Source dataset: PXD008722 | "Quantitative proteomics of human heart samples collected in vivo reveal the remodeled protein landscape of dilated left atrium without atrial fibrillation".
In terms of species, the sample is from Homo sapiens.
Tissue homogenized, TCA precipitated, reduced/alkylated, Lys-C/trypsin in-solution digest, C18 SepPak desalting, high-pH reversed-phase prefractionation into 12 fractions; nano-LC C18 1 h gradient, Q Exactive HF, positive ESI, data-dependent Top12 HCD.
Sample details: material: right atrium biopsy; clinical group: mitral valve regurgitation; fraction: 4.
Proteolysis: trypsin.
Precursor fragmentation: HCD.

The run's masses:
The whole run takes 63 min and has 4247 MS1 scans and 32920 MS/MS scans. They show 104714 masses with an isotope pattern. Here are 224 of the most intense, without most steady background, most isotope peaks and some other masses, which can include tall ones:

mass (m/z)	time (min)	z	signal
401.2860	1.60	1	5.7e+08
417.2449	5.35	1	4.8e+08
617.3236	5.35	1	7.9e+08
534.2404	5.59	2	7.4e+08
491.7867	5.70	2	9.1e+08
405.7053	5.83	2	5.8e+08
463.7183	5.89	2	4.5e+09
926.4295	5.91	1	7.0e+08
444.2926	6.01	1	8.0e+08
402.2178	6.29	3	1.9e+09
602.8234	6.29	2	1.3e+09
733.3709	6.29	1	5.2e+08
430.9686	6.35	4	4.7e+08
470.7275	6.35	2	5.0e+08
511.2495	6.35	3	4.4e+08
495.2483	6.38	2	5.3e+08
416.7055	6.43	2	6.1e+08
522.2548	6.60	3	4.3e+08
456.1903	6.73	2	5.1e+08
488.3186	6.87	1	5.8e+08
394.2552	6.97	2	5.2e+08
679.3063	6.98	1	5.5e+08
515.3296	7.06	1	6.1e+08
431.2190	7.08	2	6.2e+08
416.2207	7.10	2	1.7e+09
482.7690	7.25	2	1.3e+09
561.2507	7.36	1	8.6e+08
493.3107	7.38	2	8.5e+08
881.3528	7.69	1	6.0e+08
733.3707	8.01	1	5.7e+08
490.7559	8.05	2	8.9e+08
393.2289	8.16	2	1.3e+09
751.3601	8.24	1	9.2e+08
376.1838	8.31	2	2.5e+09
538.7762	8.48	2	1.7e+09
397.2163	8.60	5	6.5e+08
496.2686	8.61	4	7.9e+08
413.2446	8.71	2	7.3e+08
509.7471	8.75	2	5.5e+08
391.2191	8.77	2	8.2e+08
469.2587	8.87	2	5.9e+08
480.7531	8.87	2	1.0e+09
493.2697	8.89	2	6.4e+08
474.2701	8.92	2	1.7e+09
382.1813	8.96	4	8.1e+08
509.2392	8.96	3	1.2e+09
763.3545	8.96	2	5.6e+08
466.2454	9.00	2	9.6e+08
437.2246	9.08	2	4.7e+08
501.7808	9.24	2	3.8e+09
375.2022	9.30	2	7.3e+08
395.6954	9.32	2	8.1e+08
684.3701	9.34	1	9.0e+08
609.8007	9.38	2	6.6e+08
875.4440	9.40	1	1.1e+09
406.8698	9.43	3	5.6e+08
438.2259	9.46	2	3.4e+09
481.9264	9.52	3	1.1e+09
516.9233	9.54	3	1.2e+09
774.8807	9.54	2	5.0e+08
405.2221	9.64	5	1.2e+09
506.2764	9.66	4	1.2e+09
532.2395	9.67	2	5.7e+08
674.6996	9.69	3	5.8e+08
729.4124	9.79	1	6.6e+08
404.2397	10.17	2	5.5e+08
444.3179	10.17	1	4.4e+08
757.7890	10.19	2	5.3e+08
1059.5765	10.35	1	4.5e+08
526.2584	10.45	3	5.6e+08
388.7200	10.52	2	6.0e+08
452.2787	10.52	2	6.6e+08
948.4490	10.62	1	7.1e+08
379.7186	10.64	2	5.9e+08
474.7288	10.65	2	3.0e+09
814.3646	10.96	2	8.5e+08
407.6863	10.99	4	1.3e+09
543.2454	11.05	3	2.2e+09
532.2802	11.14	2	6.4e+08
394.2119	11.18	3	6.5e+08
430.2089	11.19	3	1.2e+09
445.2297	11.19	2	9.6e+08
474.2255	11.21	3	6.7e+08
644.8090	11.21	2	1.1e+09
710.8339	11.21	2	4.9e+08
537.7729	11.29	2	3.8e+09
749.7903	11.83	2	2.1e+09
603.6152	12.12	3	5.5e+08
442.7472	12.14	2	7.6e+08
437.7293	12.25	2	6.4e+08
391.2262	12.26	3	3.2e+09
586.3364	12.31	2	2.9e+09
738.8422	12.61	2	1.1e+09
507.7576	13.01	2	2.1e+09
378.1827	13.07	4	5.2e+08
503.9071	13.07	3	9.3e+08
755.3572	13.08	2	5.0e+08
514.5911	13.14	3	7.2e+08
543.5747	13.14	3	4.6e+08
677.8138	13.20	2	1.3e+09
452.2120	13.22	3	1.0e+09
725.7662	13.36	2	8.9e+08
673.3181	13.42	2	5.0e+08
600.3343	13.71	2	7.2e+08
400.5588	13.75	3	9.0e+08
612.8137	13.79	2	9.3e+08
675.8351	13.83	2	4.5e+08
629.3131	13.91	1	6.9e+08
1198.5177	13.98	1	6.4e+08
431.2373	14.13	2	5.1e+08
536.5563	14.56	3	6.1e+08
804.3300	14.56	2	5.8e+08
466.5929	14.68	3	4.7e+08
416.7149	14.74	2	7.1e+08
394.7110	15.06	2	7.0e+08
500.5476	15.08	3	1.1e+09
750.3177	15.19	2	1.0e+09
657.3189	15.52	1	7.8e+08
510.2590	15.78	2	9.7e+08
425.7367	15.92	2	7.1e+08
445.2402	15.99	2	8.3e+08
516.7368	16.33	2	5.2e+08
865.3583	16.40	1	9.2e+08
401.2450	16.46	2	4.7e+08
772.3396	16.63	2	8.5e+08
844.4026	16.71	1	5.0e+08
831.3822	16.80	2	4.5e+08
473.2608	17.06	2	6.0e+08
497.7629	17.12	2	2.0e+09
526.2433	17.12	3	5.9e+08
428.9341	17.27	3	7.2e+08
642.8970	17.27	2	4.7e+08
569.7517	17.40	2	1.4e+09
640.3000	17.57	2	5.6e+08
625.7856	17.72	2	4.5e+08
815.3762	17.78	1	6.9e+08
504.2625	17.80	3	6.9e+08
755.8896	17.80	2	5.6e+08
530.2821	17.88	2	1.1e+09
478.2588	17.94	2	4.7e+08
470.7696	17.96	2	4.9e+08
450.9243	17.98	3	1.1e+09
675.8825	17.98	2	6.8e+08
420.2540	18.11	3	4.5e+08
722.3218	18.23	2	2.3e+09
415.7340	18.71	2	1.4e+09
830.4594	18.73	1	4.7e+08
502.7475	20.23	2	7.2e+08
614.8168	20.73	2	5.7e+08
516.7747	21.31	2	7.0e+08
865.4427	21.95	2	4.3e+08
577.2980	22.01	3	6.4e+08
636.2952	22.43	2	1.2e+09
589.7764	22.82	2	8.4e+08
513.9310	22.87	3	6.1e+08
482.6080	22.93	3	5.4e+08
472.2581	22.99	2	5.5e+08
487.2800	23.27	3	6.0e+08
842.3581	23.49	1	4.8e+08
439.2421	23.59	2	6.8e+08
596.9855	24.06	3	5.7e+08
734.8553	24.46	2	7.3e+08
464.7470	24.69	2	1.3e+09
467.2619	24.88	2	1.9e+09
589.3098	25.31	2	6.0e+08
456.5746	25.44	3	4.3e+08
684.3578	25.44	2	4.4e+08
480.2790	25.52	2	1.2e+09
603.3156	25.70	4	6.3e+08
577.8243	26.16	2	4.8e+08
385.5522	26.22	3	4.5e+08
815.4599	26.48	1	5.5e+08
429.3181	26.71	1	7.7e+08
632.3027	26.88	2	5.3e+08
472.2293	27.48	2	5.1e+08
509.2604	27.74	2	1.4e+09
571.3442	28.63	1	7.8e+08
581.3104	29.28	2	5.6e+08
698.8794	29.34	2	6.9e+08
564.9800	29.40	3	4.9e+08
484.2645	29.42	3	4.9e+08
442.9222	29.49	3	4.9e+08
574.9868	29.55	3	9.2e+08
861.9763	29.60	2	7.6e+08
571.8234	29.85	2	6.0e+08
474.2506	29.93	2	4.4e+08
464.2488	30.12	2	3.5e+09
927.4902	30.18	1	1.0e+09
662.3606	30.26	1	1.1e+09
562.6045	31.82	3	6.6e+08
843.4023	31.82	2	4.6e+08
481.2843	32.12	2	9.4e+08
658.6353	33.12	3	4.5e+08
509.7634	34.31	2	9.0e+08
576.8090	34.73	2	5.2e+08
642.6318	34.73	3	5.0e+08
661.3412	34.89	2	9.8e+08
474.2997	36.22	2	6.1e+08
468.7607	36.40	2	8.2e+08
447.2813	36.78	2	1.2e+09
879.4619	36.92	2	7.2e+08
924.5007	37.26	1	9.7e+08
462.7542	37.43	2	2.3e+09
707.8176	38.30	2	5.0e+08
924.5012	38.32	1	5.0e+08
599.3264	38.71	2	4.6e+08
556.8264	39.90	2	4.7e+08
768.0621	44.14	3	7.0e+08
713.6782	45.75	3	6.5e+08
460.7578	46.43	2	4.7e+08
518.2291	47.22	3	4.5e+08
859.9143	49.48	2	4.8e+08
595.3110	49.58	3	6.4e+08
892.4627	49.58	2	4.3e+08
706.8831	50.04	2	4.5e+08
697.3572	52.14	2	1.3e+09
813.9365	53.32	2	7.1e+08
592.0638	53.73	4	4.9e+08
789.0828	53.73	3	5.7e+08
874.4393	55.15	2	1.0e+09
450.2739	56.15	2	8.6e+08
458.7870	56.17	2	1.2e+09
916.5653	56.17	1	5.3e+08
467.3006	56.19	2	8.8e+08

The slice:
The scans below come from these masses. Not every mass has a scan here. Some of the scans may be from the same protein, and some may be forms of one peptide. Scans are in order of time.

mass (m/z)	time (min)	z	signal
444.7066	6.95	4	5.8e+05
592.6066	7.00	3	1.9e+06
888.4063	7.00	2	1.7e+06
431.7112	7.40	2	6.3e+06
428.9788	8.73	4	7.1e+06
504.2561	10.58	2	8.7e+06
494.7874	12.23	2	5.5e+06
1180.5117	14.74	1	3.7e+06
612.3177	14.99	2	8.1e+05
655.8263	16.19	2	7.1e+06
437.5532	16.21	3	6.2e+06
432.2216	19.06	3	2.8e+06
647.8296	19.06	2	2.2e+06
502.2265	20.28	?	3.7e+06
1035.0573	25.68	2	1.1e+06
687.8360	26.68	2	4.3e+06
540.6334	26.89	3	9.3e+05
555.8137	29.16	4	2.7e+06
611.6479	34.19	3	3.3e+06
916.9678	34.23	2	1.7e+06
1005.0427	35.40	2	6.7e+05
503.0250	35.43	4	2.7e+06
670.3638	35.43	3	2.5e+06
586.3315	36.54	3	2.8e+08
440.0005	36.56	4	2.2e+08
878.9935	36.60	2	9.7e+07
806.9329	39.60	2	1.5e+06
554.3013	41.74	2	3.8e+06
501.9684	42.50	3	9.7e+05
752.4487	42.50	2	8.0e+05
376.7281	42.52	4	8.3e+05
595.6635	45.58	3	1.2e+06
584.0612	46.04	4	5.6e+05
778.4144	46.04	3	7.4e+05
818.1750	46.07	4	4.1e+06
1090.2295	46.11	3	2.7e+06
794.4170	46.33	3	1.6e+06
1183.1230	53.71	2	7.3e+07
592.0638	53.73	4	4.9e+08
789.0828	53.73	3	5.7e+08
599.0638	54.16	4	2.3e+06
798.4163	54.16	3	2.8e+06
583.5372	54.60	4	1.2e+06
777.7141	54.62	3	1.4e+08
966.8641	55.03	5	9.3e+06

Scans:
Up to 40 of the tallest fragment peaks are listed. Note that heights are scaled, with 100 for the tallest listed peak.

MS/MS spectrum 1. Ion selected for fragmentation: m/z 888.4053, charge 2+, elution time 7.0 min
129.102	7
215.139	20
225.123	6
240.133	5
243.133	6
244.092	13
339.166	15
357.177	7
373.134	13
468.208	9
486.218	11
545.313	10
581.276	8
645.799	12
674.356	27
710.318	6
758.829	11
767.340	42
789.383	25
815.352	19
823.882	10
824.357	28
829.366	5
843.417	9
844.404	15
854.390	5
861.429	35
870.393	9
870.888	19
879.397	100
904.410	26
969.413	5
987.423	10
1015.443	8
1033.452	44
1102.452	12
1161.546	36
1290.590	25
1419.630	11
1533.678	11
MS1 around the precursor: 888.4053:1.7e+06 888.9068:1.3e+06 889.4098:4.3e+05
Labelled peaks:
545.313,y4
674.356,y5 +E
789.383,y6 +D
904.410,y7 +D
1033.452,y8 +E
1161.546,y9 +K
581.276,y9(2+)
1290.590,y10 +E
645.799,y10(2+)
1419.630,y11 +E
710.318,y11(2+)
1533.678,y12 +N
767.340,y12(2+)
823.882,y13(2+) +I
243.133,b2 +EI
357.177,b3 +N
486.218,b4 +E
987.423,b8
1102.452,b9 +D
815.352,b13(2+)
129.102,y1-H2O
1015.443,y8-H2O
758.829,y12-NH3(2+)
225.123,b2-H2O
339.166,b3-H2O
468.208,b4-H2O
854.390,b7-H2O
969.413,b8-H2O
215.139,a2
879.397,precursor-H2O(2+)
244.092,internal-NE
373.134,internal-NEE
Interpretation: EINEEKEDDEQNRK
Estimated confidence: near certain
From: Palmdelphin (PALMD, Q9NP74)

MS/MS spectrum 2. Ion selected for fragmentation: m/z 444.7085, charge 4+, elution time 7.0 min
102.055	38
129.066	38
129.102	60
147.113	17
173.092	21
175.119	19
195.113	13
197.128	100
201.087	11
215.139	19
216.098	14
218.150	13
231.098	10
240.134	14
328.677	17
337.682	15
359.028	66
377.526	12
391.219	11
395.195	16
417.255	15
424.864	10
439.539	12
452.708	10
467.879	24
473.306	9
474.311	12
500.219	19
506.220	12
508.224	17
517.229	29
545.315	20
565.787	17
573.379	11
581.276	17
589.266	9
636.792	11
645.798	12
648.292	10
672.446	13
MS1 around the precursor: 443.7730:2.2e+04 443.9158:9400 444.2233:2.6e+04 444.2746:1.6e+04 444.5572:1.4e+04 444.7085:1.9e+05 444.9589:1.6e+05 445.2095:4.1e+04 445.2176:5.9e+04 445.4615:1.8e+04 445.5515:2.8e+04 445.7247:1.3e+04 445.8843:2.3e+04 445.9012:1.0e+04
The same neutral mass as scan 1, in a different charge state and at about the same time. The peaks in common include that scan's y4, y9(2+) and y10(2+).
Labelled peaks:
147.113,y1 +K
417.255,y3 +NR
545.315,y4 +Q
337.682,y5(2+) +E
395.195,y6(2+) +D
452.708,y7(2+) +D
517.229,y8(2+) +E
581.276,y9(2+) +K
645.798,y10(2+) +E
129.102,y1-H2O
328.677,y5-H2O(2+)
508.224,y8-H2O(2+)
636.792,y10-H2O(2+)
102.055,a1
215.139,a2
Interpretation: EINEEKEDDEQNRK
Estimated confidence: near certain
From: Palmdelphin (PALMD, Q9NP74)

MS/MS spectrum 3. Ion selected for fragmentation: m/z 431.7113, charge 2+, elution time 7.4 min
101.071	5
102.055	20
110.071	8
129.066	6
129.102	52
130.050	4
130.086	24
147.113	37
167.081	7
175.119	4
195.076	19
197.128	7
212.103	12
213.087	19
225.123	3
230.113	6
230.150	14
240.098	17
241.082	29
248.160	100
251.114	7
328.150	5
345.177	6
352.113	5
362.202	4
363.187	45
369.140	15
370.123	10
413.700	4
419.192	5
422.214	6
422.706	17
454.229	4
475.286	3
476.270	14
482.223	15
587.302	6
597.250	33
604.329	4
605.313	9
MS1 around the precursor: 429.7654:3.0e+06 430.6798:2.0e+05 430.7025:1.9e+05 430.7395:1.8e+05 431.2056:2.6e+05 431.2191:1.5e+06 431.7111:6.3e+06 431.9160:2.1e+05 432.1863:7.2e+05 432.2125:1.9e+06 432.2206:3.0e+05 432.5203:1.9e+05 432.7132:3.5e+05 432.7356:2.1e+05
Labelled peaks:
147.113,y1 +K
248.160,y2 +T
363.187,y3 +D
476.270,y4 +L
605.313,y5 +E
129.102,y1-H2O
130.086,y1-NH3
230.150,y2-H2O
345.177,y3-H2O
587.302,y5-H2O
240.098,b2-H2O
241.082,b2-NH3
369.140,b3-H2O
370.123,b3-NH3
482.223,b4-H2O
597.250,b5-H2O
101.071,a1
230.113,a2
422.706,precursor-H2O(2+)
102.055,imm. E
Interpretation: QEELDTK
Estimated confidence: toss-up
Alternative assignments: QELEDTK - long shot
The order of two neighbouring residues is in doubt.

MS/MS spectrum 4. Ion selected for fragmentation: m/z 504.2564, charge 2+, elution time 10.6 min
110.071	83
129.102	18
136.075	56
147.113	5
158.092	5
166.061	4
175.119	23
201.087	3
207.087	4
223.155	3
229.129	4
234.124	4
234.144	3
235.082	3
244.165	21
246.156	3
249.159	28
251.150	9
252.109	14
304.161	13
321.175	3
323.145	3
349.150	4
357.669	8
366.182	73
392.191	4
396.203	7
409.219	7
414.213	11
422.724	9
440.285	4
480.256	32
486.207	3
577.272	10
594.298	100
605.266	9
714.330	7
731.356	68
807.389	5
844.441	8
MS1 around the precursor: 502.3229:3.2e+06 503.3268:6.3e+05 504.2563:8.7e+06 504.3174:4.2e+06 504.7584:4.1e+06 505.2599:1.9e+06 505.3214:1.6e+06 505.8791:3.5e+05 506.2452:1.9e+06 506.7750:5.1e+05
Labelled peaks:
175.119,y1 +R
246.156,y2 +A
409.219,y3 +Y
480.256,y4 +A
594.298,y5 +N
731.356,y6 +H
366.182,y6(2+)
844.441,y7 +L
422.724,y7(2+)
414.213,b3 +YLH
158.092,y1-NH3
229.129,y2-NH3
392.191,y3-NH3
577.272,y5-NH3
714.330,y6-NH3
357.669,y6-NH3(2+)
396.203,b3-H2O
249.159,a2
223.155,internal-LH-CO
251.150,internal-LH
252.109,internal-HN
323.145,internal-HNA
349.150,internal-NAY
486.207,internal-HNAY
110.071,imm. H
136.075,imm. Y
Interpretation: YLHNAYAR
Estimated confidence: near certain
From: Chloride intracellular channel protein 2 (CLIC2, O15247)

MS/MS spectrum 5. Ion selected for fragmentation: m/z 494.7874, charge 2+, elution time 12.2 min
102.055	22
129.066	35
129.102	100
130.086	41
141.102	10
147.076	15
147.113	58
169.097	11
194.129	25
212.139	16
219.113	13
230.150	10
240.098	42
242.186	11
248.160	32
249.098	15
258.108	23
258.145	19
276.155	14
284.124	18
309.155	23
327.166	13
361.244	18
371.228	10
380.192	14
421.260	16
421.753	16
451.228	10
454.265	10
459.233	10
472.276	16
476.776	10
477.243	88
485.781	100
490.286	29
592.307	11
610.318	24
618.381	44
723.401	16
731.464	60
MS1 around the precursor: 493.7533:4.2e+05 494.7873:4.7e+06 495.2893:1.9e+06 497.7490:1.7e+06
Labelled peaks:
147.113,y1 +K
248.160,y2 +T
361.244,y3 +L
490.286,y4 +E
618.381,y5 +K
731.464,y6 +L
258.108,b2 +EQ
129.102,y1-H2O
130.086,y1-NH3
230.150,y2-H2O
472.276,y4-H2O
421.260,y7-H2O(2+)
421.753,y7-NH3(2+)
240.098,b2-H2O
610.318,b5-H2O
723.401,b6-H2O
102.055,a1
485.781,precursor-H2O(2+)
242.186,internal-LK
258.145,internal-KE
371.228,internal-LKE
Interpretation: EQLKELTK
Estimated confidence: near certain
From: 26S proteasome regulatory subunit 10B (PSMC6, P62333)

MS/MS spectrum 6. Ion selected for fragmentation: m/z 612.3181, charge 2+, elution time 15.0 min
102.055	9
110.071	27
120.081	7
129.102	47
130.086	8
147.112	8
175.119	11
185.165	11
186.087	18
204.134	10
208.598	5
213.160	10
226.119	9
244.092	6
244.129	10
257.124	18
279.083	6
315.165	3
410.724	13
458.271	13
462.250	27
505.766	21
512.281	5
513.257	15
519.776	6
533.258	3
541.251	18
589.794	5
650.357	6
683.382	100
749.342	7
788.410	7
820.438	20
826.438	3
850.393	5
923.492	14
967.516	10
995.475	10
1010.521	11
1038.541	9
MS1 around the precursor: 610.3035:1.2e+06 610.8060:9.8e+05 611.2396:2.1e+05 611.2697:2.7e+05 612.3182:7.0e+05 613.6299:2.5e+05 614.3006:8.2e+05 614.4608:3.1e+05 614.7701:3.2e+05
Labelled peaks:
175.119,y1 +R
458.271,y4 +PVS
683.382,y6 +PQ
820.438,y7 +H
410.724,y7(2+)
967.516,y8 +F
1038.541,y9 +A
519.776,y9(2+)
186.087,b2 +GQ
257.124,b3 +A
541.251,b5 +FH
749.342,b7-NH3
513.257,a5
226.119,internal-PQ
110.071,imm. H
120.081,imm. F
Interpretation: GQAFHPQPVSR
Estimated confidence: near certain
From: Leucine-rich repeats and immunoglobulin-like domains protein 1 (LRIG1, Q96JA1)

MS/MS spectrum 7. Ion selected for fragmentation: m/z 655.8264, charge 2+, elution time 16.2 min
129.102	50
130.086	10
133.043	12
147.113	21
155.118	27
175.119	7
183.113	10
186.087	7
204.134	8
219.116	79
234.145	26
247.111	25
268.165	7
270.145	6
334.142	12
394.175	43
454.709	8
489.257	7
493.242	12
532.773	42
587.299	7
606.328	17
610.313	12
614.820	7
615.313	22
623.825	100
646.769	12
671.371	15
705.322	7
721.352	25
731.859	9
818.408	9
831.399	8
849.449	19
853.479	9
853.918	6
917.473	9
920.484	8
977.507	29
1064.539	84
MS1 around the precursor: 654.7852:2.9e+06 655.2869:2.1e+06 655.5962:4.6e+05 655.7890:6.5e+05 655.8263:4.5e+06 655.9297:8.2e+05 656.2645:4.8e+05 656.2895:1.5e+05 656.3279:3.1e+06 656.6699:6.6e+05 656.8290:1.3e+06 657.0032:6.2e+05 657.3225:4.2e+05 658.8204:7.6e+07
Labelled peaks:
147.113,y1 +K
234.145,y2 +S
394.175,y3 +C[Carbamidomethyl]
493.242,y4 +V
606.328,y5 +L
721.352,y6 +D
849.449,y7 +K
920.484,y8 +A
977.507,y9 +G
489.257,y9(2+)
1064.539,y10 +S
532.773,y10(2+)
247.111,b2 +M[Oxidation]V
334.142,b3 +S
705.322,b7
818.408,b8 +L
917.473,b9 +V
129.102,y1-H2O
130.086,y1-NH3
183.113,b2-CH4SO
270.145,b3-CH4SO
853.479,b9-CH4SO
219.116,a2
623.825,precursor-CH4SO(2+)
133.043,imm. C(cam)
Interpretation: M[Oxidation]VSGAKDLVC[Carbamidomethyl]SK
Estimated confidence: near certain
From: Perilipin-4 (PLIN4, Q96Q06)

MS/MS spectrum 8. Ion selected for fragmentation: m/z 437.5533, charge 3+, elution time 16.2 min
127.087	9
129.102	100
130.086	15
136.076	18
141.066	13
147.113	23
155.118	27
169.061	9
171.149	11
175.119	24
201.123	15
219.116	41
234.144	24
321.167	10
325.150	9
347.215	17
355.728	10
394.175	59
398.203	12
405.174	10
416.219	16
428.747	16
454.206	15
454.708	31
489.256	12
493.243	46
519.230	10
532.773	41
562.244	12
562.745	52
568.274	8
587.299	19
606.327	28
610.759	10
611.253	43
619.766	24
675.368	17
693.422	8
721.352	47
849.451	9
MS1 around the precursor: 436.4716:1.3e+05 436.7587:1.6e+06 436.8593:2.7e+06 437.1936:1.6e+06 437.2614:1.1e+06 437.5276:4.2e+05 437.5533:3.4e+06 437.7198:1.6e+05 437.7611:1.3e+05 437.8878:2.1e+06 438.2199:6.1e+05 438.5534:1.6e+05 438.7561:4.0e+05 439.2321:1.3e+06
Same neutral mass as scan 7, at another charge and at about the same time. The peaks in common include scan 7's y2, y3, y4, y5, y6, y7, y9(2+) and y10(2+).
Labelled peaks:
147.113,y1 +K
234.144,y2 +S
394.175,y3 +C[Carbamidomethyl]
493.243,y4 +V
606.327,y5 +L
721.352,y6 +D
849.451,y7 +K
489.256,y9(2+) +GA
532.773,y10(2+) +S
129.102,y1-H2O
130.086,y1-NH3
416.219,y7-H2O(2+)
398.203,b5-CH4SO
219.116,a2
Interpretation: M[Oxidation]VSGAKDLVC[Carbamidomethyl]SK
Estimated confidence: near certain
From: Perilipin-4 (PLIN4, Q96Q06)

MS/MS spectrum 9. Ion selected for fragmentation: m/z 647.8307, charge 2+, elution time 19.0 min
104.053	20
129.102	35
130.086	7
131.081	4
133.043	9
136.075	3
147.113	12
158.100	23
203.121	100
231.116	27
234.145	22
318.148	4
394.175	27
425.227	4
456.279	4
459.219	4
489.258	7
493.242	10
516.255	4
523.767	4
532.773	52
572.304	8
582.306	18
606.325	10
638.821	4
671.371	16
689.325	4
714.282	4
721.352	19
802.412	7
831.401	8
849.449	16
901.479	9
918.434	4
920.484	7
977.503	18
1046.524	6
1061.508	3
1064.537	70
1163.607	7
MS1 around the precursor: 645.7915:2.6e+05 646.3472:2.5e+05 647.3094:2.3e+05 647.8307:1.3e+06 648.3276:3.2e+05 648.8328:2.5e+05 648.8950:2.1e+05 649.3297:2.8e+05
Relative to scan 8, the neutral mass is about 15.99 Da lighter. The peaks in common include scan 8's y2, y3, y4, y5, y6, y7, y9(2+) and y10(2+).
Labelled peaks:
147.113,y1 +K
234.145,y2 +S
394.175,y3 +C[Carbamidomethyl]
493.242,y4 +V
606.325,y5 +L
721.352,y6 +D
849.449,y7 +K
425.227,y7(2+)
920.484,y8 +A
977.503,y9 +G
489.258,y9(2+)
1064.537,y10 +S
532.773,y10(2+)
1163.607,y11 +V
582.306,y11(2+)
231.116,b2 +MV
318.148,b3 +S
689.325,b7
802.412,b8 +L
901.479,b9 +V
1061.508,b10 +C[Carbamidomethyl]
129.102,y1-H2O
130.086,y1-NH3
1046.524,y10-H2O
523.767,y10-H2O(2+)
203.121,a2
638.821,precursor-H2O(2+)
456.279,internal-KDLV
104.053,imm. M
133.043,imm. C(cam)
Interpretation: MVSGAKDLVC[Carbamidomethyl]SK
Estimated confidence: near certain
From: Perilipin-4 (PLIN4, Q96Q06)

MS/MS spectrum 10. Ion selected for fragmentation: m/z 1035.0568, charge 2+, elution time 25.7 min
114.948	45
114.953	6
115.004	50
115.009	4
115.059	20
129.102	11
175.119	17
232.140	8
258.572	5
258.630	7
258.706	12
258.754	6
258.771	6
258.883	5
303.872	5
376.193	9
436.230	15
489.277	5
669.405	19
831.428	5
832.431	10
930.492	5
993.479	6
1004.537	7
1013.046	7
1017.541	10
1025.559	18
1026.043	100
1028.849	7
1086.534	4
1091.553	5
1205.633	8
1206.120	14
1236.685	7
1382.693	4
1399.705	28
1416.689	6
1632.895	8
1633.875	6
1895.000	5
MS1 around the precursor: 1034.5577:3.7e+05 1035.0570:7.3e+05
Labelled peaks:
175.119,y1 +R
436.230,y3 +NF
832.431,y7
1399.705,y13
669.405,b6
1236.685,b12
1632.895,b16
1382.693,y13-NH3
1025.559,precursor-H2O(2+)
1026.043,precursor-NH3(2+)
Interpretation: VVLNSRPGKNGNPVAENFR picked at isotope +1
Estimated confidence: toss-up
From: Prostaglandin reductase 2 (PTGR2, Q8N8N7), if the peptide is right

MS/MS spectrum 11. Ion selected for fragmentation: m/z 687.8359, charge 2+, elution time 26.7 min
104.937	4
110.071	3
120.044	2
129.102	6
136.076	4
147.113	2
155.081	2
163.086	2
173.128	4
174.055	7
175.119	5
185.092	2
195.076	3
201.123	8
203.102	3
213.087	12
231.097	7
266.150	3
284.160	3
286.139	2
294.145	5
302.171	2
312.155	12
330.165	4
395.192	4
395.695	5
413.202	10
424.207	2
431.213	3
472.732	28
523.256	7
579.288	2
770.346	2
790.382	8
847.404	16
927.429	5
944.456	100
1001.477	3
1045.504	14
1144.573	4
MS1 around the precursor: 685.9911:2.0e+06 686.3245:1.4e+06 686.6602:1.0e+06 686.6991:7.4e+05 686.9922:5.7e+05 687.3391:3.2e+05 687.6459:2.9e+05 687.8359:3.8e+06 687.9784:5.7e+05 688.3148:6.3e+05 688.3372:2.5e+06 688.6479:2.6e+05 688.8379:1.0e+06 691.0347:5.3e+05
Labelled peaks:
175.119,y1 +R
579.288,y4 +FQE
790.382,y6 +PN
395.695,y6(2+)
847.404,y7 +G
424.207,y7(2+)
944.456,y8 +P
472.732,y8(2+)
1045.504,y9 +T
523.256,y9(2+)
1144.573,y10 +V
231.097,b2 +ET
330.165,b3 +V
431.213,b4 +T
927.429,y8-NH3
213.087,b2-H2O
312.155,b3-H2O
413.202,b4-H2O
203.102,a2
302.171,a3
155.081,internal-PG
173.128,internal-TV-CO
201.123,internal-TV
Interpretation: ETVTPGPNFQER
Estimated confidence: near certain
From: Palmdelphin (PALMD, Q9NP74)

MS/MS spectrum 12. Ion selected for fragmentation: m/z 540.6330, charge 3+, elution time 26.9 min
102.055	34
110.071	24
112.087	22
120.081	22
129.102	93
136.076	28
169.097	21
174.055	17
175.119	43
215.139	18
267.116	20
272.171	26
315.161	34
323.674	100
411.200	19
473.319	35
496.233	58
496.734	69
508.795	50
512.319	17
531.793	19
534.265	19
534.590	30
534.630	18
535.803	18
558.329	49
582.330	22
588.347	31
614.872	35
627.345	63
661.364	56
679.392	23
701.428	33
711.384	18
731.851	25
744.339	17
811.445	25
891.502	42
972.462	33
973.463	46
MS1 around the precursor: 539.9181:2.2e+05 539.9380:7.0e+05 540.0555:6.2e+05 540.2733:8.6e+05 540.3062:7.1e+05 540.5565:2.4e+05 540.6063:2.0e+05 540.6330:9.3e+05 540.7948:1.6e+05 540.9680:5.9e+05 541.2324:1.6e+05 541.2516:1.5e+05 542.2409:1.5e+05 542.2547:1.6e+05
Labelled peaks:
473.319,y4
588.347,y5 +D
701.428,y6 +L
891.502,y7 +W[Trp->Kynurenin]
582.330,y10(2+) +SGK
661.364,y12(2+) +SA
129.102,y1-H2O
711.384,b8-H2O
534.630,precursor-H2O(3+)
112.087,imm. R-NH3
Interpretation: QAVSASGKW[Trp->Kynurenin]LDGIRK
Estimated confidence: toss-up
From: Cytochrome b-c1 complex subunit 7 (UQCRB, P14927), if the peptide is right

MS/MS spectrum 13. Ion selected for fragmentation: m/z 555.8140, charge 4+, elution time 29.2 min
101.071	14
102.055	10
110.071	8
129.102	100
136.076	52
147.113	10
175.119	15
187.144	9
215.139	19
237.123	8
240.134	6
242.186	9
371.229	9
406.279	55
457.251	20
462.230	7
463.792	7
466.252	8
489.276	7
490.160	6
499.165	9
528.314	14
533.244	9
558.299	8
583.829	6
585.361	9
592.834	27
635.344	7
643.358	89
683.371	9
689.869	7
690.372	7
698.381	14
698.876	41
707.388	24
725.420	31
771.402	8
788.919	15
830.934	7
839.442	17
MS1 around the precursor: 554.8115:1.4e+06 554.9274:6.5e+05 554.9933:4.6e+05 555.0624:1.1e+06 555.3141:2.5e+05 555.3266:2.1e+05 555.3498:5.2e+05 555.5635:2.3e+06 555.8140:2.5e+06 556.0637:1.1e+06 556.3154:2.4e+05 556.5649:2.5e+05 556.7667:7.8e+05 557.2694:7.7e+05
Labelled peaks: -
Interpretation: unknown

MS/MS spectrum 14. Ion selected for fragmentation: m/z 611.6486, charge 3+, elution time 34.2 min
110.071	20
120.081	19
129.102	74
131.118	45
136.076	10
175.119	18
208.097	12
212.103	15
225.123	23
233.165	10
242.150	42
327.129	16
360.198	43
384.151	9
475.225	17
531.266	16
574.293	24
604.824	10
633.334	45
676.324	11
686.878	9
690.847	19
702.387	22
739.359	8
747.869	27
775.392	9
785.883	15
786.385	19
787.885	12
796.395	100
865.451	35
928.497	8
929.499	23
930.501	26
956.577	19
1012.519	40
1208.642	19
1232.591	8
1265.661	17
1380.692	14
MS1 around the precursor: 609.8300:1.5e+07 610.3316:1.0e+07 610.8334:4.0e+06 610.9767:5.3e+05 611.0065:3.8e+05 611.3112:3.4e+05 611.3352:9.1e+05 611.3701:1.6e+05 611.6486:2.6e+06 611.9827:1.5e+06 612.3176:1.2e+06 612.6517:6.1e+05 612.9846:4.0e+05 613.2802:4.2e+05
Labelled peaks:
175.119,y1 +R
360.198,y3 +GQ
475.225,y4 +D
574.293,y5 +V
702.387,y6 +K
865.451,y7 +Y
1012.519,y8 +F
1208.642,y10 +PV
604.824,y10(2+)
1265.661,y11 +G
633.334,y11(2+)
1380.692,y12 +D
690.847,y12(2+)
747.869,y13(2+) +N
796.395,y14(2+) +P
531.266,y14(3+)
242.150,b2 +IQ
739.359,y13-NH3(2+)
787.885,y14-NH3(2+)
225.123,b2-NH3
212.103,internal-PN
327.129,internal-PND
384.151,internal-PNDG
120.081,imm. F
136.076,imm. Y
Interpretation: IQPNDGPVFYKVDGQR
Estimated confidence: near certain
From: CB1 cannabinoid receptor-interacting protein 1 (CNRIP1, Q96F85)

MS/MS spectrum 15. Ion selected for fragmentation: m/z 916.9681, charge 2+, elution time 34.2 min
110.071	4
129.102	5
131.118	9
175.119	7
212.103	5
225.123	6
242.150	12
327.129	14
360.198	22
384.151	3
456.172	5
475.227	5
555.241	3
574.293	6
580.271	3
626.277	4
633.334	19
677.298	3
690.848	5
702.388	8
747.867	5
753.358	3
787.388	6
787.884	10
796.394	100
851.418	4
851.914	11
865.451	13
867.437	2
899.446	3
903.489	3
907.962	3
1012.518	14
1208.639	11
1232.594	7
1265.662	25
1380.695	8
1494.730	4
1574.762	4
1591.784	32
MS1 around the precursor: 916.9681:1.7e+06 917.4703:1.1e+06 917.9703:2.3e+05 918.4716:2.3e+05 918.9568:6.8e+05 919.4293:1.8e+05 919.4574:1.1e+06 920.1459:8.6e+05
Same neutral mass as scan 14, in a different charge state and at about the same time. Recurring here: scan 14's y8, y10, y11, y11(2+), y12, y12(2+), y13(2+) and y14(2+).
Labelled peaks:
175.119,y1 +R
360.198,y3 +GQ
475.227,y4 +D
574.293,y5 +V
702.388,y6 +K
865.451,y7 +Y
1012.518,y8 +F
1208.639,y10 +PV
1265.662,y11 +G
633.334,y11(2+)
1380.695,y12 +D
690.848,y12(2+)
1494.730,y13 +N
747.867,y13(2+)
1591.784,y14 +P
796.394,y14(2+)
242.150,b2 +IQ
1574.762,y14-NH3
787.388,y14-H2O(2+)
787.884,y14-NH3(2+)
851.418,y15-H2O(2+)
851.914,y15-NH3(2+)
225.123,b2-NH3
907.962,precursor-H2O(2+)
212.103,internal-PN
327.129,internal-PND
384.151,internal-PNDG
580.271,internal-PNDGPV
Interpretation: IQPNDGPVFYKVDGQR
Estimated confidence: near certain
From: CB1 cannabinoid receptor-interacting protein 1 (CNRIP1, Q96F85)

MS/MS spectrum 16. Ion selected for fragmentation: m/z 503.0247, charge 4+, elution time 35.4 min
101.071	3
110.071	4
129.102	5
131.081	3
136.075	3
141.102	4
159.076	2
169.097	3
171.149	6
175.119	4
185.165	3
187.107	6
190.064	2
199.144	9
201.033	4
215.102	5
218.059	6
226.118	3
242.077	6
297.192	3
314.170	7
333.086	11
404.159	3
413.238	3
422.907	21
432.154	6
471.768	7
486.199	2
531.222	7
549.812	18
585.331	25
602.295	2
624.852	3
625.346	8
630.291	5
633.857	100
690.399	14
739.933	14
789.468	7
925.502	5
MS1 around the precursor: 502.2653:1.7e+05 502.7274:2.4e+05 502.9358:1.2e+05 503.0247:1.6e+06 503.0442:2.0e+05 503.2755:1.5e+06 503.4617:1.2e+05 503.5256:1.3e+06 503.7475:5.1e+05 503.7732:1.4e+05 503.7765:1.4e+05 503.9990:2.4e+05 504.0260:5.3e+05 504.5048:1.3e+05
Labelled peaks:
175.119,y1 +R
471.768,y8(2+)
549.812,y10(2+) +GV
585.331,y11(2+) +A
633.857,y12(2+) +P
422.907,y12(3+)
690.399,y13(2+) +I
739.933,y14(2+) +V
789.468,y15(2+) +V
218.059,b2 +GC[Carbamidomethyl]
333.086,b3 +D
432.154,b4 +V
531.222,b5 +V
630.291,b6 +V
925.502,y8-NH3
624.852,y12-H2O(2+)
625.346,y12-NH3(2+)
190.064,a2
404.159,a4
602.295,a6
141.102,internal-PA-CO
169.097,internal-PA
171.149,internal-VV-CO
187.107,internal-DV-CO
199.144,internal-VV
215.102,internal-DV
226.118,internal-PAG
314.170,internal-DVV
413.238,internal-DVVV
Interpretation: GC[Carbamidomethyl]DVVVIPAGVPRKPGMTR
Estimated confidence: near certain
From: Malate dehydrogenase, mitochondrial (MDH2, P40926)

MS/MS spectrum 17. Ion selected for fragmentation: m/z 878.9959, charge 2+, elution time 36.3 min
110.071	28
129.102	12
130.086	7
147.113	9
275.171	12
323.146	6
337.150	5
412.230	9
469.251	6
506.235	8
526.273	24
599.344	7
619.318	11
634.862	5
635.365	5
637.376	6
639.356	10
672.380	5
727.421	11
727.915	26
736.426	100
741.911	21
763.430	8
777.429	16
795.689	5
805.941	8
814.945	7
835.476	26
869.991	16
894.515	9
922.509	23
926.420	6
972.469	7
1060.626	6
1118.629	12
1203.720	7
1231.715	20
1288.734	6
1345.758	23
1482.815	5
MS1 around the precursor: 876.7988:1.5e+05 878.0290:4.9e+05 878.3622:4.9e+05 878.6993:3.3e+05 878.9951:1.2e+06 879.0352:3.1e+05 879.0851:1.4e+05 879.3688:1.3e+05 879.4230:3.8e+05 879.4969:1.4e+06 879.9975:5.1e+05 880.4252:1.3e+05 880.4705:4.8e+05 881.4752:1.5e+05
Labelled peaks:
147.113,y1 +K
275.171,y3 +AG
412.230,y4 +H
469.251,y5 +G
526.273,y6 +G
639.356,y7 +I
835.476,y9 +PV
736.426,y15(2+)
922.509,b9
1118.629,b11 +PV
1231.715,b12 +I
1288.734,b13 +G
1345.758,b14 +G
1482.815,b15 +H
741.911,b15(2+)
777.429,b16(2+) +A
805.941,b17(2+) +G
129.102,y1-H2O
130.086,y1-NH3
727.915,y15-NH3(2+)
894.515,a9
1203.720,a12
869.991,precursor-H2O(2+)
323.146,internal-GGHA
637.376,internal-PARVNV
110.071,imm. H
Interpretation: GLDPARVNVPVIGGHAGK
Estimated confidence: near certain
From: Malate dehydrogenase, mitochondrial (MDH2, P40926)

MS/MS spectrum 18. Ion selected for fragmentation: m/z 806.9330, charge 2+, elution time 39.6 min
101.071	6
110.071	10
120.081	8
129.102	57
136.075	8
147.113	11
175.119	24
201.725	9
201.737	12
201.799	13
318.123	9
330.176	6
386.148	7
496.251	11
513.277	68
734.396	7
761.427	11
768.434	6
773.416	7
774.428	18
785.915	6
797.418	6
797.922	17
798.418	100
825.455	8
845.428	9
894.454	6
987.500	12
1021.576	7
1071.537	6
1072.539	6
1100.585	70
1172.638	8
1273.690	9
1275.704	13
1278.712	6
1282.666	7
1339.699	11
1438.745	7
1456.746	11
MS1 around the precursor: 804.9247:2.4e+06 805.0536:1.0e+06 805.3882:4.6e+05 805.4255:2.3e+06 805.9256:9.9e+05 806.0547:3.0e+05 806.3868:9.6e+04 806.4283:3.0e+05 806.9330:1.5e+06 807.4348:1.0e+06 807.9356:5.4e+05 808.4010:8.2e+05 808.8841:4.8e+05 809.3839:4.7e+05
Labelled peaks:
175.119,y1 +R
845.428,y8
987.500,y10 +AA
1100.585,y11 +L
1456.746,y14 +LQD
513.277,b4
768.434,b7 +LAA
825.455,b8 +G
1021.576,b10 +PV
1278.712,b13 +GSL
1438.745,b14 +C[Carbamidomethyl]
318.123,y2-NH3
496.251,b4-NH3
797.922,precursor-H2O(2+)
798.418,precursor-NH3(2+)
101.071,imm. Q
Interpretation: RLQDLAAGPVGSLC[Carbamidomethyl]R
Estimated confidence: near certain
From: Protein NCBP2AS2 (NCBP2AS2, Q69YL0)

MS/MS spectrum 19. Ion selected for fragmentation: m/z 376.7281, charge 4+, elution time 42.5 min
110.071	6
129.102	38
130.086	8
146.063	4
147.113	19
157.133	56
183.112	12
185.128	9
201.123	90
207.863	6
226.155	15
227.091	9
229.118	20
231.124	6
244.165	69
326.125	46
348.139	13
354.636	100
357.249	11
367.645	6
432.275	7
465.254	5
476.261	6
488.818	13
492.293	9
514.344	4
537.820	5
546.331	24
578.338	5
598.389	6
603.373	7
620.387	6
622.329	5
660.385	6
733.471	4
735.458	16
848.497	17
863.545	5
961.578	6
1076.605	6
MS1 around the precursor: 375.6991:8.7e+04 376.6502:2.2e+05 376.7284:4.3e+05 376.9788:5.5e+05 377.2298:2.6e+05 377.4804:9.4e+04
Labelled peaks:
147.113,y1 +K
244.165,y2 +P
357.249,y3 +L
598.389,y5 +QI
863.545,y7 +KH
432.275,y7(2+)
488.818,y8(2+) +L
546.331,y9(2+) +N[Deamidated]
660.385,y11(2+) +DL
185.128,b2 +AL
129.102,y1-H2O
130.086,y1-NH3
226.155,y2-H2O
537.820,y9-NH3(2+)
157.133,a2
492.293,internal-HQIL
110.071,imm. H
Interpretation: ALDLN[Deamidated]LKHQILPK
Estimated confidence: near certain
From: Cytochrome b-c1 complex subunit 7 (UQCRB, P14927)

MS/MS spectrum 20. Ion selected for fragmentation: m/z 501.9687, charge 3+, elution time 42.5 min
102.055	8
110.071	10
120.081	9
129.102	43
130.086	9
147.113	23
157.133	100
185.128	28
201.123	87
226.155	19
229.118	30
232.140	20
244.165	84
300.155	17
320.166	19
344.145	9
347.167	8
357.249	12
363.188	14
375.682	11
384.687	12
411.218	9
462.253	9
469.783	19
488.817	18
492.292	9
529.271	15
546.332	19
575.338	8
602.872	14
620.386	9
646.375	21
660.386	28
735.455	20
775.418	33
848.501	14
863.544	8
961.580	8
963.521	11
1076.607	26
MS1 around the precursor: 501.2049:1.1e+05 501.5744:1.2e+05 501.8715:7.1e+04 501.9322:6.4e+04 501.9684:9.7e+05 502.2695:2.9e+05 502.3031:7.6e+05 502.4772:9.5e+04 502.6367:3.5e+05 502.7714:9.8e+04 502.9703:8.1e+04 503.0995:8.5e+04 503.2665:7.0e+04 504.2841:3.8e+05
The same neutral mass as scan 19, at another charge and at about the same time. The peaks in common include scan 19's b2, y1, y2, y3, y7, y8(2+), y9(2+) and y11(2+).
Labelled peaks:
147.113,y1 +K
244.165,y2 +P
357.249,y3 +L
735.455,y6 +HQI
863.544,y7 +K
488.817,y8(2+) +L
546.332,y9(2+) +N[Deamidated]
602.872,y10(2+) +L
660.386,y11(2+) +D
185.128,b2 +AL
300.155,b3 +D
129.102,y1-H2O
130.086,y1-NH3
226.155,y2-H2O
157.133,a2
201.123,internal-LD-CO
229.118,internal-LD
344.145,internal-DLN[Deamidated]
492.292,internal-HQIL
110.071,imm. H
Interpretation: ALDLN[Deamidated]LKHQILPK
Estimated confidence: near certain
From: Cytochrome b-c1 complex subunit 7 (UQCRB, P14927)

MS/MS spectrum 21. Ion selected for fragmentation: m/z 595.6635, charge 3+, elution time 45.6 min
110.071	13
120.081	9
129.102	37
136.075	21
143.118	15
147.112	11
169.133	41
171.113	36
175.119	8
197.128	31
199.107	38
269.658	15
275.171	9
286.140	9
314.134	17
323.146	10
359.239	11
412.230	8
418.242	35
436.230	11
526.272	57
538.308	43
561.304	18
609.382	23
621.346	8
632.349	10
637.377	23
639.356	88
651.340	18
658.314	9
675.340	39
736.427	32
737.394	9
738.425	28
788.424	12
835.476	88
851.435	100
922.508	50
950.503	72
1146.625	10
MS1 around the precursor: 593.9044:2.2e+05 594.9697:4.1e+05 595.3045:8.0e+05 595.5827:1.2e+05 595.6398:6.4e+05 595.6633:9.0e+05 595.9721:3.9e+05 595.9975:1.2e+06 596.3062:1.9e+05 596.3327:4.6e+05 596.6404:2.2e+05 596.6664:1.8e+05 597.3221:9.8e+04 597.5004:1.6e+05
Relative to scan 17, this peptide measures about 27.99 Da heavier. The peaks in common include that scan's y1, y3, y4, y6, y7, y9 and y15(2+). Shifted by that mass: that scan's b9 to 950.503, b11 to 1146.625.
Labelled peaks:
147.112,y1 +K
275.171,y3 +AG
412.230,y4 +H
526.272,y6 +GG
639.356,y7 +I
738.425,y8 +V
835.476,y9 +P
418.242,y9(2+)
736.427,y15(2+)
199.107,b2 +[Formyl]-GL
314.134,b3 +D
737.394,b7
851.435,b8 +N
950.503,b9 +V
1146.625,b11 +PV
129.102,y1-H2O
171.113,a2
286.140,a3
922.508,a9
169.133,internal-VP-CO
197.128,internal-VP
323.146,internal-GGHA
538.308,internal-PARVN
637.377,internal-PARVNV
110.071,imm. H
Interpretation: [Formyl]-GLDPARVNVPVIGGHAGK
Estimated confidence: likely
From: Malate dehydrogenase, mitochondrial (MDH2, P40926), if the peptide is right

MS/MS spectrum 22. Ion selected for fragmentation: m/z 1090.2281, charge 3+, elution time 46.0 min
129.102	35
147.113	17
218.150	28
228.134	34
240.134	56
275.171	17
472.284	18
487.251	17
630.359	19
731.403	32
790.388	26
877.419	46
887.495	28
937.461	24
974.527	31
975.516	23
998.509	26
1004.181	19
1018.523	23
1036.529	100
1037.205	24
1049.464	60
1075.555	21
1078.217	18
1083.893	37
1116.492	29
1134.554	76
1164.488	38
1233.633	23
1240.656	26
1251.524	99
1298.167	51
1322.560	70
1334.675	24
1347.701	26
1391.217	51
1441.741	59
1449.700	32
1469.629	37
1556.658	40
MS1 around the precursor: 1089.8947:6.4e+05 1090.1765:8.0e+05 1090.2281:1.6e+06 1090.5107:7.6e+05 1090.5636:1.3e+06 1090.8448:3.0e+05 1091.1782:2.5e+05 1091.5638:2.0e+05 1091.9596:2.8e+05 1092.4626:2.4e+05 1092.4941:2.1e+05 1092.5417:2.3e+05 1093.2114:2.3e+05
Labelled peaks:
147.113,y1 +K
218.150,y2 +A
630.359,y7
731.403,y8 +T
887.495,y10 +GV
974.527,y11 +S
1134.554,y12 +C[Carbamidomethyl]
1233.633,y13 +V
1334.675,y14 +T
1449.700,y15 +D
1075.555,y22(2+)
1240.656,y25(2+) +TTK
1298.167,y26(2+) +D
1347.701,y27(2+) +V
1391.217,y28(2+) +S
1441.741,y29(2+) +T
1004.181,y30(3+) +Q
1037.205,y31(3+) +V
487.251,b5
129.102,y1-H2O
240.134,b3-H2O
1083.893,precursor-H2O(3+)
228.134,internal-VQ
Interpretation: GTVQTSVDTTKTVLTGTKDTVC[Carbamidomethyl]SGVTGAANVAK picked at isotope +1
Estimated confidence: near certain
From: Perilipin-4 (PLIN4, Q96Q06)

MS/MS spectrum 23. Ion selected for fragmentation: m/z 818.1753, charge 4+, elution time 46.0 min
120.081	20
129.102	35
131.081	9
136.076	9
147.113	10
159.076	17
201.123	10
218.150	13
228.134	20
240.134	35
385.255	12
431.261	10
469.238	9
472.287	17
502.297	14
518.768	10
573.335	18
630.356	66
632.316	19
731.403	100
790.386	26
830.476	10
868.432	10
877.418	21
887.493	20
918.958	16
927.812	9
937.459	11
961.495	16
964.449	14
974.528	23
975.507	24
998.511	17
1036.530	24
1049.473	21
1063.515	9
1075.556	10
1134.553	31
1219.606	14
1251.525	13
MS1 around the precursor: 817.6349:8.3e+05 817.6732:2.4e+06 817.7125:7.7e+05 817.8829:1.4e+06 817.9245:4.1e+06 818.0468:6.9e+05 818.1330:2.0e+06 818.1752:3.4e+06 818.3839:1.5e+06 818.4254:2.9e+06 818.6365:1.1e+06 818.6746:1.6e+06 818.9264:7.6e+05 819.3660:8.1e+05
Labelled peaks:
147.113,y1 +K
218.150,y2 +A
431.261,y4 +NV
502.297,y5 +A
573.335,y6 +A
630.356,y7 +G
731.403,y8 +T
830.476,y9 +V
887.493,y10 +G
974.528,y11 +S
1134.553,y12 +C[Carbamidomethyl]
868.432,y18(2+)
918.958,y19(2+) +T
975.507,y20(2+) +L
1075.556,y22(2+) +TV
927.812,y28(3+)
961.495,y29(3+) +T
159.076,b2 +GT
1219.606,b12
129.102,y1-H2O
201.123,y2-NH3
240.134,b3-H2O
469.238,b5-H2O
131.081,a2
228.134,internal-VQ
Interpretation: GTVQTSVDTTKTVLTGTKDTVC[Carbamidomethyl]SGVTGAANVAK picked at isotope +2
Estimated confidence: near certain
From: Perilipin-4 (PLIN4, Q96Q06)

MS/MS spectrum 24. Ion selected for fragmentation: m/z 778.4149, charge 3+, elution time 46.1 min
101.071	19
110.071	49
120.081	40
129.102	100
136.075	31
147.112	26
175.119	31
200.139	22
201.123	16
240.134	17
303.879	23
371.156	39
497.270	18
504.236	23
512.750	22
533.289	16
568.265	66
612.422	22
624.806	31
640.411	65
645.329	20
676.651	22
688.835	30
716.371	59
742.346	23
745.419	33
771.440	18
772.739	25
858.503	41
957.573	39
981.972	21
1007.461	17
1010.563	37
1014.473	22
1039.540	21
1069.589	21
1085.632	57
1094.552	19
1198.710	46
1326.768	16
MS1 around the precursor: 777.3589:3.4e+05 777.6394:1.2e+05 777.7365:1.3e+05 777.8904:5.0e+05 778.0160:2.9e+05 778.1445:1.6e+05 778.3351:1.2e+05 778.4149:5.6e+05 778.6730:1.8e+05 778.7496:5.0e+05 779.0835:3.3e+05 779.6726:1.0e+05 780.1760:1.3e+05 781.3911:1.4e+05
Labelled peaks:
175.119,y1 +R
745.419,y6
858.503,y7 +L
957.573,y8 +V
1085.632,y9 +Q
1198.710,y10 +I
1326.768,y11 +Q
742.346,b6
1007.461,b8 +QH
504.236,b8(2+)
568.265,b9(2+) +Q
624.806,b10(2+) +I
688.835,b11(2+) +Q
1094.552,y18-NH3(2+)
240.134,b2-NH3
120.081,b2-H2O(2+)
772.739,precursor-NH3(3+)
201.123,internal-SI
101.071,imm. Q
110.071,imm. H
Interpretation: KQNQQDQHQIQVLEQSILR
Estimated confidence: very likely
From: Palmdelphin (PALMD, Q9NP74)

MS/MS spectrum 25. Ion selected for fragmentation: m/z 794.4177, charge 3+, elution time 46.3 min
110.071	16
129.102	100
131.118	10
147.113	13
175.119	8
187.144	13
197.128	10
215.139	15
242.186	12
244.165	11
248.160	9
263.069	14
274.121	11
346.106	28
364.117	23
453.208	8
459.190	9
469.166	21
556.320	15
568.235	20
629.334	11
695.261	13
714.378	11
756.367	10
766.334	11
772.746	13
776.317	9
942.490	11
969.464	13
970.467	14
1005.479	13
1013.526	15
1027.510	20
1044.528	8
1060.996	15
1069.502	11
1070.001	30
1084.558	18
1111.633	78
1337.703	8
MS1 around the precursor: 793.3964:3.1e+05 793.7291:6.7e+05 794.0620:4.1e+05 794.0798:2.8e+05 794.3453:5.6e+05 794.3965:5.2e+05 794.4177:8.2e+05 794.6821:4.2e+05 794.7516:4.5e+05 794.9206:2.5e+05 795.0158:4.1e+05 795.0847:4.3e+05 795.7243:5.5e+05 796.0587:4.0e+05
Labelled peaks:
147.113,y1 +K
248.160,y2 +T
714.378,y6
942.490,y8 +DL
1013.526,y9 +A
1084.558,y10 +A
1337.703,y13 +PGV
1027.510,y19(2+)
215.139,b2 +LT
1044.528,b9
129.102,y1-H2O
197.128,b2-H2O
187.144,a2
453.208,internal-DIAH[Oxidation]
110.071,imm. H
Interpretation: LTLYDIAH[Oxidation]TPGVAADLSHIETK
Estimated confidence: long shot
From: Malate dehydrogenase, mitochondrial (MDH2, P40926), if the peptide is right

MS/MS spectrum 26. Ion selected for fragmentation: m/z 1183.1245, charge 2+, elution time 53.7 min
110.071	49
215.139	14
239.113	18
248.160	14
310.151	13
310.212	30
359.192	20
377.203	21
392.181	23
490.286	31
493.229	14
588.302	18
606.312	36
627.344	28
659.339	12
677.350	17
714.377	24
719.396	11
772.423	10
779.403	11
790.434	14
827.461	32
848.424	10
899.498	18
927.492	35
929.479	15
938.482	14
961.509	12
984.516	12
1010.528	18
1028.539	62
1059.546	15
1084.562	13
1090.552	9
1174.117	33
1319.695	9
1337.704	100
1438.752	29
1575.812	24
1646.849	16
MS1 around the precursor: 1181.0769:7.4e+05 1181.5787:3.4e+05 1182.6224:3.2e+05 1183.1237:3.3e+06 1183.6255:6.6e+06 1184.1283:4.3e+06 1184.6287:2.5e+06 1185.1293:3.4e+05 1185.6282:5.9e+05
Labelled peaks:
248.160,y2 +TK
377.203,y3 +E
490.286,y4 +I
627.344,y5 +H
714.377,y6 +S
827.461,y7 +L
1084.562,y10 +AAD
1337.704,y13 +PGV
1438.752,y14 +T
1575.812,y15 +H
1646.849,y16 +A
215.139,b2 +LT
606.312,b5 +LYD
719.396,b6 +I
790.434,b7 +A
927.492,b8 +H
1028.539,b9 +T
938.482,b18(2+)
1059.546,b20(2+) +IE
359.192,y3-H2O
1319.695,y13-H2O
779.403,y15-H2O(2+)
310.212,b3-H2O
588.302,b5-H2O
772.423,b7-H2O
1010.528,b9-H2O
929.479,b18-H2O(2+)
899.498,a8
1174.117,precursor-H2O(2+)
239.113,internal-HT
310.151,internal-AHT
392.181,internal-LYD
493.229,internal-TLYD
110.071,imm. H
Interpretation: LTLYDIAHTPGVAADLSHIETK
Estimated confidence: near certain
From: Malate dehydrogenase, mitochondrial (MDH2, P40926)

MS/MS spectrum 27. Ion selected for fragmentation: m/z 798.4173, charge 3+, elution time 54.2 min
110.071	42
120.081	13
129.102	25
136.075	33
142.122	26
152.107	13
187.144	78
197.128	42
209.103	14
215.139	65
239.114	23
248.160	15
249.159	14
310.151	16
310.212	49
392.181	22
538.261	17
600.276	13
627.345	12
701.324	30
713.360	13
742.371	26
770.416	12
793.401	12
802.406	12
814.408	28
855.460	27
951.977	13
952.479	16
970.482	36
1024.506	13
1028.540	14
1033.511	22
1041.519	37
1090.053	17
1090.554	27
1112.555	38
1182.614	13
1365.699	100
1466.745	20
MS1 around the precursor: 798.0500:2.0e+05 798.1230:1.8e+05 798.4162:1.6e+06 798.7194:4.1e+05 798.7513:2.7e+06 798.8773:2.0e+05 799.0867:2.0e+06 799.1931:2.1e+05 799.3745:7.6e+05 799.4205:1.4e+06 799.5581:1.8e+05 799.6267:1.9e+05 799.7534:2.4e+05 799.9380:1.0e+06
Compared with scan 26, this peptide measures about 28.00 Da heavier. Shared peaks include scan 26's b2, b9, y2 and y5. Shifted by that mass, divided by the ion's charge: scan 26's b18(2+) to 952.479, y6 to 742.371, y7 to 855.460, y10 to 1112.555, y13 to 1365.699.
Labelled peaks:
248.160,y2 +TK
627.345,y5 +HIE
742.371,y6 +S[Formyl]
855.460,y7 +L
970.482,y8 +D
1041.519,y9 +A
1112.555,y10 +A
1365.699,y13 +PGV
1466.745,y14 +T
802.406,y15(2+) +H
951.977,y18(2+) +DIA
1033.511,y19(2+) +Y
1090.053,y20(2+) +L
215.139,b2 +LT
1028.540,b9
1182.614,b11 +PG
952.479,b18(2+)
129.102,y1-H2O
793.401,y15-H2O(2+)
197.128,b2-H2O
310.212,b3-H2O
187.144,a2
209.103,internal-AH
239.114,internal-HT
310.151,internal-AHT
392.181,internal-LYD
110.071,imm. H
136.075,imm. Y
1090.554,y20(2+) isotope
Interpretation: LTLYDIAHTPGVAADLS[Formyl]HIETK
Estimated confidence: very likely
From: Malate dehydrogenase, mitochondrial (MDH2, P40926)

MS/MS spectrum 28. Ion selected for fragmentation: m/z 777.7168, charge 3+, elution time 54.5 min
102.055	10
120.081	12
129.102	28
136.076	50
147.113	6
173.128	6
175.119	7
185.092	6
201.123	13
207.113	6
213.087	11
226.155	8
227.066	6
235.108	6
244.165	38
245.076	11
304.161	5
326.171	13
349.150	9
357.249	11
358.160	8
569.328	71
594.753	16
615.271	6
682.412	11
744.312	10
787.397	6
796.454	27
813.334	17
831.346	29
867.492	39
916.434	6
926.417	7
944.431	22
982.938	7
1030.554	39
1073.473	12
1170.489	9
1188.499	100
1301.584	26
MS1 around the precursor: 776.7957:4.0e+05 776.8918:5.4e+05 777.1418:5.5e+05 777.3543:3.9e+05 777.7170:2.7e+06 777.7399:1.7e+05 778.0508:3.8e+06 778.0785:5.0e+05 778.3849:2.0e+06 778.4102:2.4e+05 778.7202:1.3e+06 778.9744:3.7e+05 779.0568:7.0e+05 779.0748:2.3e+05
Labelled peaks:
147.113,y1 +K
244.165,y2 +P
357.249,y3 +L
569.328,y5 +PD
682.412,y6 +I
796.454,y7 +N
867.492,y8 +A
1030.554,y9 +Y
615.271,b5
744.312,b6 +E
831.346,b7 +S
944.431,b8 +I
1073.473,b9 +E
1188.499,b10 +D
594.753,b10(2+)
1301.584,b11 +I
129.102,y1-H2O
226.155,y2-H2O
235.108,b4-NH3(2+)
813.334,b7-H2O
926.417,b8-H2O
1170.489,b10-H2O
102.055,a1
916.434,a8
173.128,internal-SI-CO
185.092,internal-PD-CO
201.123,internal-SI
213.087,internal-PD
227.066,internal-ED-H2O
245.076,internal-ED
326.171,internal-IPD
349.150,internal-YAN
358.160,internal-IED
136.076,imm. Y
Interpretation: EERAEESIEDIYANIPDLPK
Estimated confidence: near certain
From: Palmdelphin (PALMD, Q9NP74)

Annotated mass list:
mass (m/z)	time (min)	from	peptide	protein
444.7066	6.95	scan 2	EINEEKEDDEQNRK	PALMD
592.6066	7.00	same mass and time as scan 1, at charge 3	EINEEKEDDEQNRK	PALMD
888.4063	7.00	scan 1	EINEEKEDDEQNRK	PALMD
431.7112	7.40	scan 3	QEELDTK (only a guess)	-
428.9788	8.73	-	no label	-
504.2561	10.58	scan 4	YLHNAYAR	CLIC2
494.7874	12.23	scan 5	EQLKELTK	PSMC6
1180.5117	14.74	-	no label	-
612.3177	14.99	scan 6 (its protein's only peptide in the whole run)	GQAFHPQPVSR	LRIG1 (rests on one peptide)
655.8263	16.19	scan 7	M[Oxidation]VSGAKDLVC[Carbamidomethyl]SK	PLIN4
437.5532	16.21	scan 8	M[Oxidation]VSGAKDLVC[Carbamidomethyl]SK	PLIN4
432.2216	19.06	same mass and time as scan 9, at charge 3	MVSGAKDLVC[Carbamidomethyl]SK	PLIN4
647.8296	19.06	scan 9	MVSGAKDLVC[Carbamidomethyl]SK	PLIN4
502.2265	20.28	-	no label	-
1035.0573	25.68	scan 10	VVLNSRPGKNGNPVAENFR picked at isotope +1 (uncertain)	PTGR2, if the peptide is right
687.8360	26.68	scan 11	ETVTPGPNFQER	PALMD
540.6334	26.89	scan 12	QAVSASGKW[Trp->Kynurenin]LDGIRK (only a guess)	UQCRB, if the peptide is right
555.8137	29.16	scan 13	no label	-
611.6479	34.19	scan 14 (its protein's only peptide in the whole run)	IQPNDGPVFYKVDGQR	CNRIP1 (rests on one peptide)
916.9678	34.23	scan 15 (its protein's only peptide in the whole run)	IQPNDGPVFYKVDGQR	CNRIP1 (rests on one peptide)
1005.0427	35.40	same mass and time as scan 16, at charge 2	GC[Carbamidomethyl]DVVVIPAGVPRKPGMTR	MDH2
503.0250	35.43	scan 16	GC[Carbamidomethyl]DVVVIPAGVPRKPGMTR	MDH2
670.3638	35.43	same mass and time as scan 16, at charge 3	GC[Carbamidomethyl]DVVVIPAGVPRKPGMTR	MDH2
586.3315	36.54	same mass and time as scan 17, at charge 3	GLDPARVNVPVIGGHAGK	MDH2
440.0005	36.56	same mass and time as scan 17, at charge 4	GLDPARVNVPVIGGHAGK	MDH2
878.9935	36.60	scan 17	GLDPARVNVPVIGGHAGK	MDH2
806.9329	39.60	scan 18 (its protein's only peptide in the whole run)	RLQDLAAGPVGSLC[Carbamidomethyl]R	NCBP2AS2 (rests on one peptide)
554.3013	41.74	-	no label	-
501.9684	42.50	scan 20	ALDLN[Deamidated]LKHQILPK	UQCRB
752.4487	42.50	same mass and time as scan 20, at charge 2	ALDLN[Deamidated]LKHQILPK	UQCRB
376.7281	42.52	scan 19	ALDLN[Deamidated]LKHQILPK	UQCRB
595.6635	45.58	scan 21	[Formyl]-GLDPARVNVPVIGGHAGK (uncertain)	MDH2, if the peptide is right
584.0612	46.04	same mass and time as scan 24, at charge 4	KQNQQDQHQIQVLEQSILR	PALMD
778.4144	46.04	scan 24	KQNQQDQHQIQVLEQSILR	PALMD
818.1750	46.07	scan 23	GTVQTSVDTTKTVLTGTKDTVC[Carbamidomethyl]SGVTGAANVAK picked at isotope +2	PLIN4
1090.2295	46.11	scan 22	GTVQTSVDTTKTVLTGTKDTVC[Carbamidomethyl]SGVTGAANVAK picked at isotope +1	PLIN4
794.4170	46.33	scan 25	LTLYDIAH[Oxidation]TPGVAADLSHIETK (only a guess)	MDH2, if the peptide is right
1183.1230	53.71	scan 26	LTLYDIAHTPGVAADLSHIETK	MDH2
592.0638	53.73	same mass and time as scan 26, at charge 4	LTLYDIAHTPGVAADLSHIETK	MDH2
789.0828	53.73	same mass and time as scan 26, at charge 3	LTLYDIAHTPGVAADLSHIETK	MDH2
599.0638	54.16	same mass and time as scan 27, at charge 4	LTLYDIAHTPGVAADLS[Formyl]HIETK	MDH2
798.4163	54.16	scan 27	LTLYDIAHTPGVAADLS[Formyl]HIETK	MDH2
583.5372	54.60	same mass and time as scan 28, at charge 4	EERAEESIEDIYANIPDLPK	PALMD
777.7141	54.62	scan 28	EERAEESIEDIYANIPDLPK	PALMD
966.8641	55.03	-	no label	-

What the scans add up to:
- Scans 1, 2, 11, 24 and 28: 4 peptides of Palmdelphin (PALMD, Q9NP74). These scans cover residues 66-84, 129-148, 158-171 and 275-286 of its 551 residues.
- Scans 7, 8, 9, 22 and 23: 2 peptides of Perilipin-4 (PLIN4, Q96Q06). These scans cover residues 87-98 and 713-745 of its 1371 residues.
- Scans 16, 17, 26 and 27: 3 peptides of Malate dehydrogenase, mitochondrial (MDH2, P40926). These scans cover residues 53-74, 92-110 and 186-203 of its 338 residues. Scans 21 and 25 may belong here too.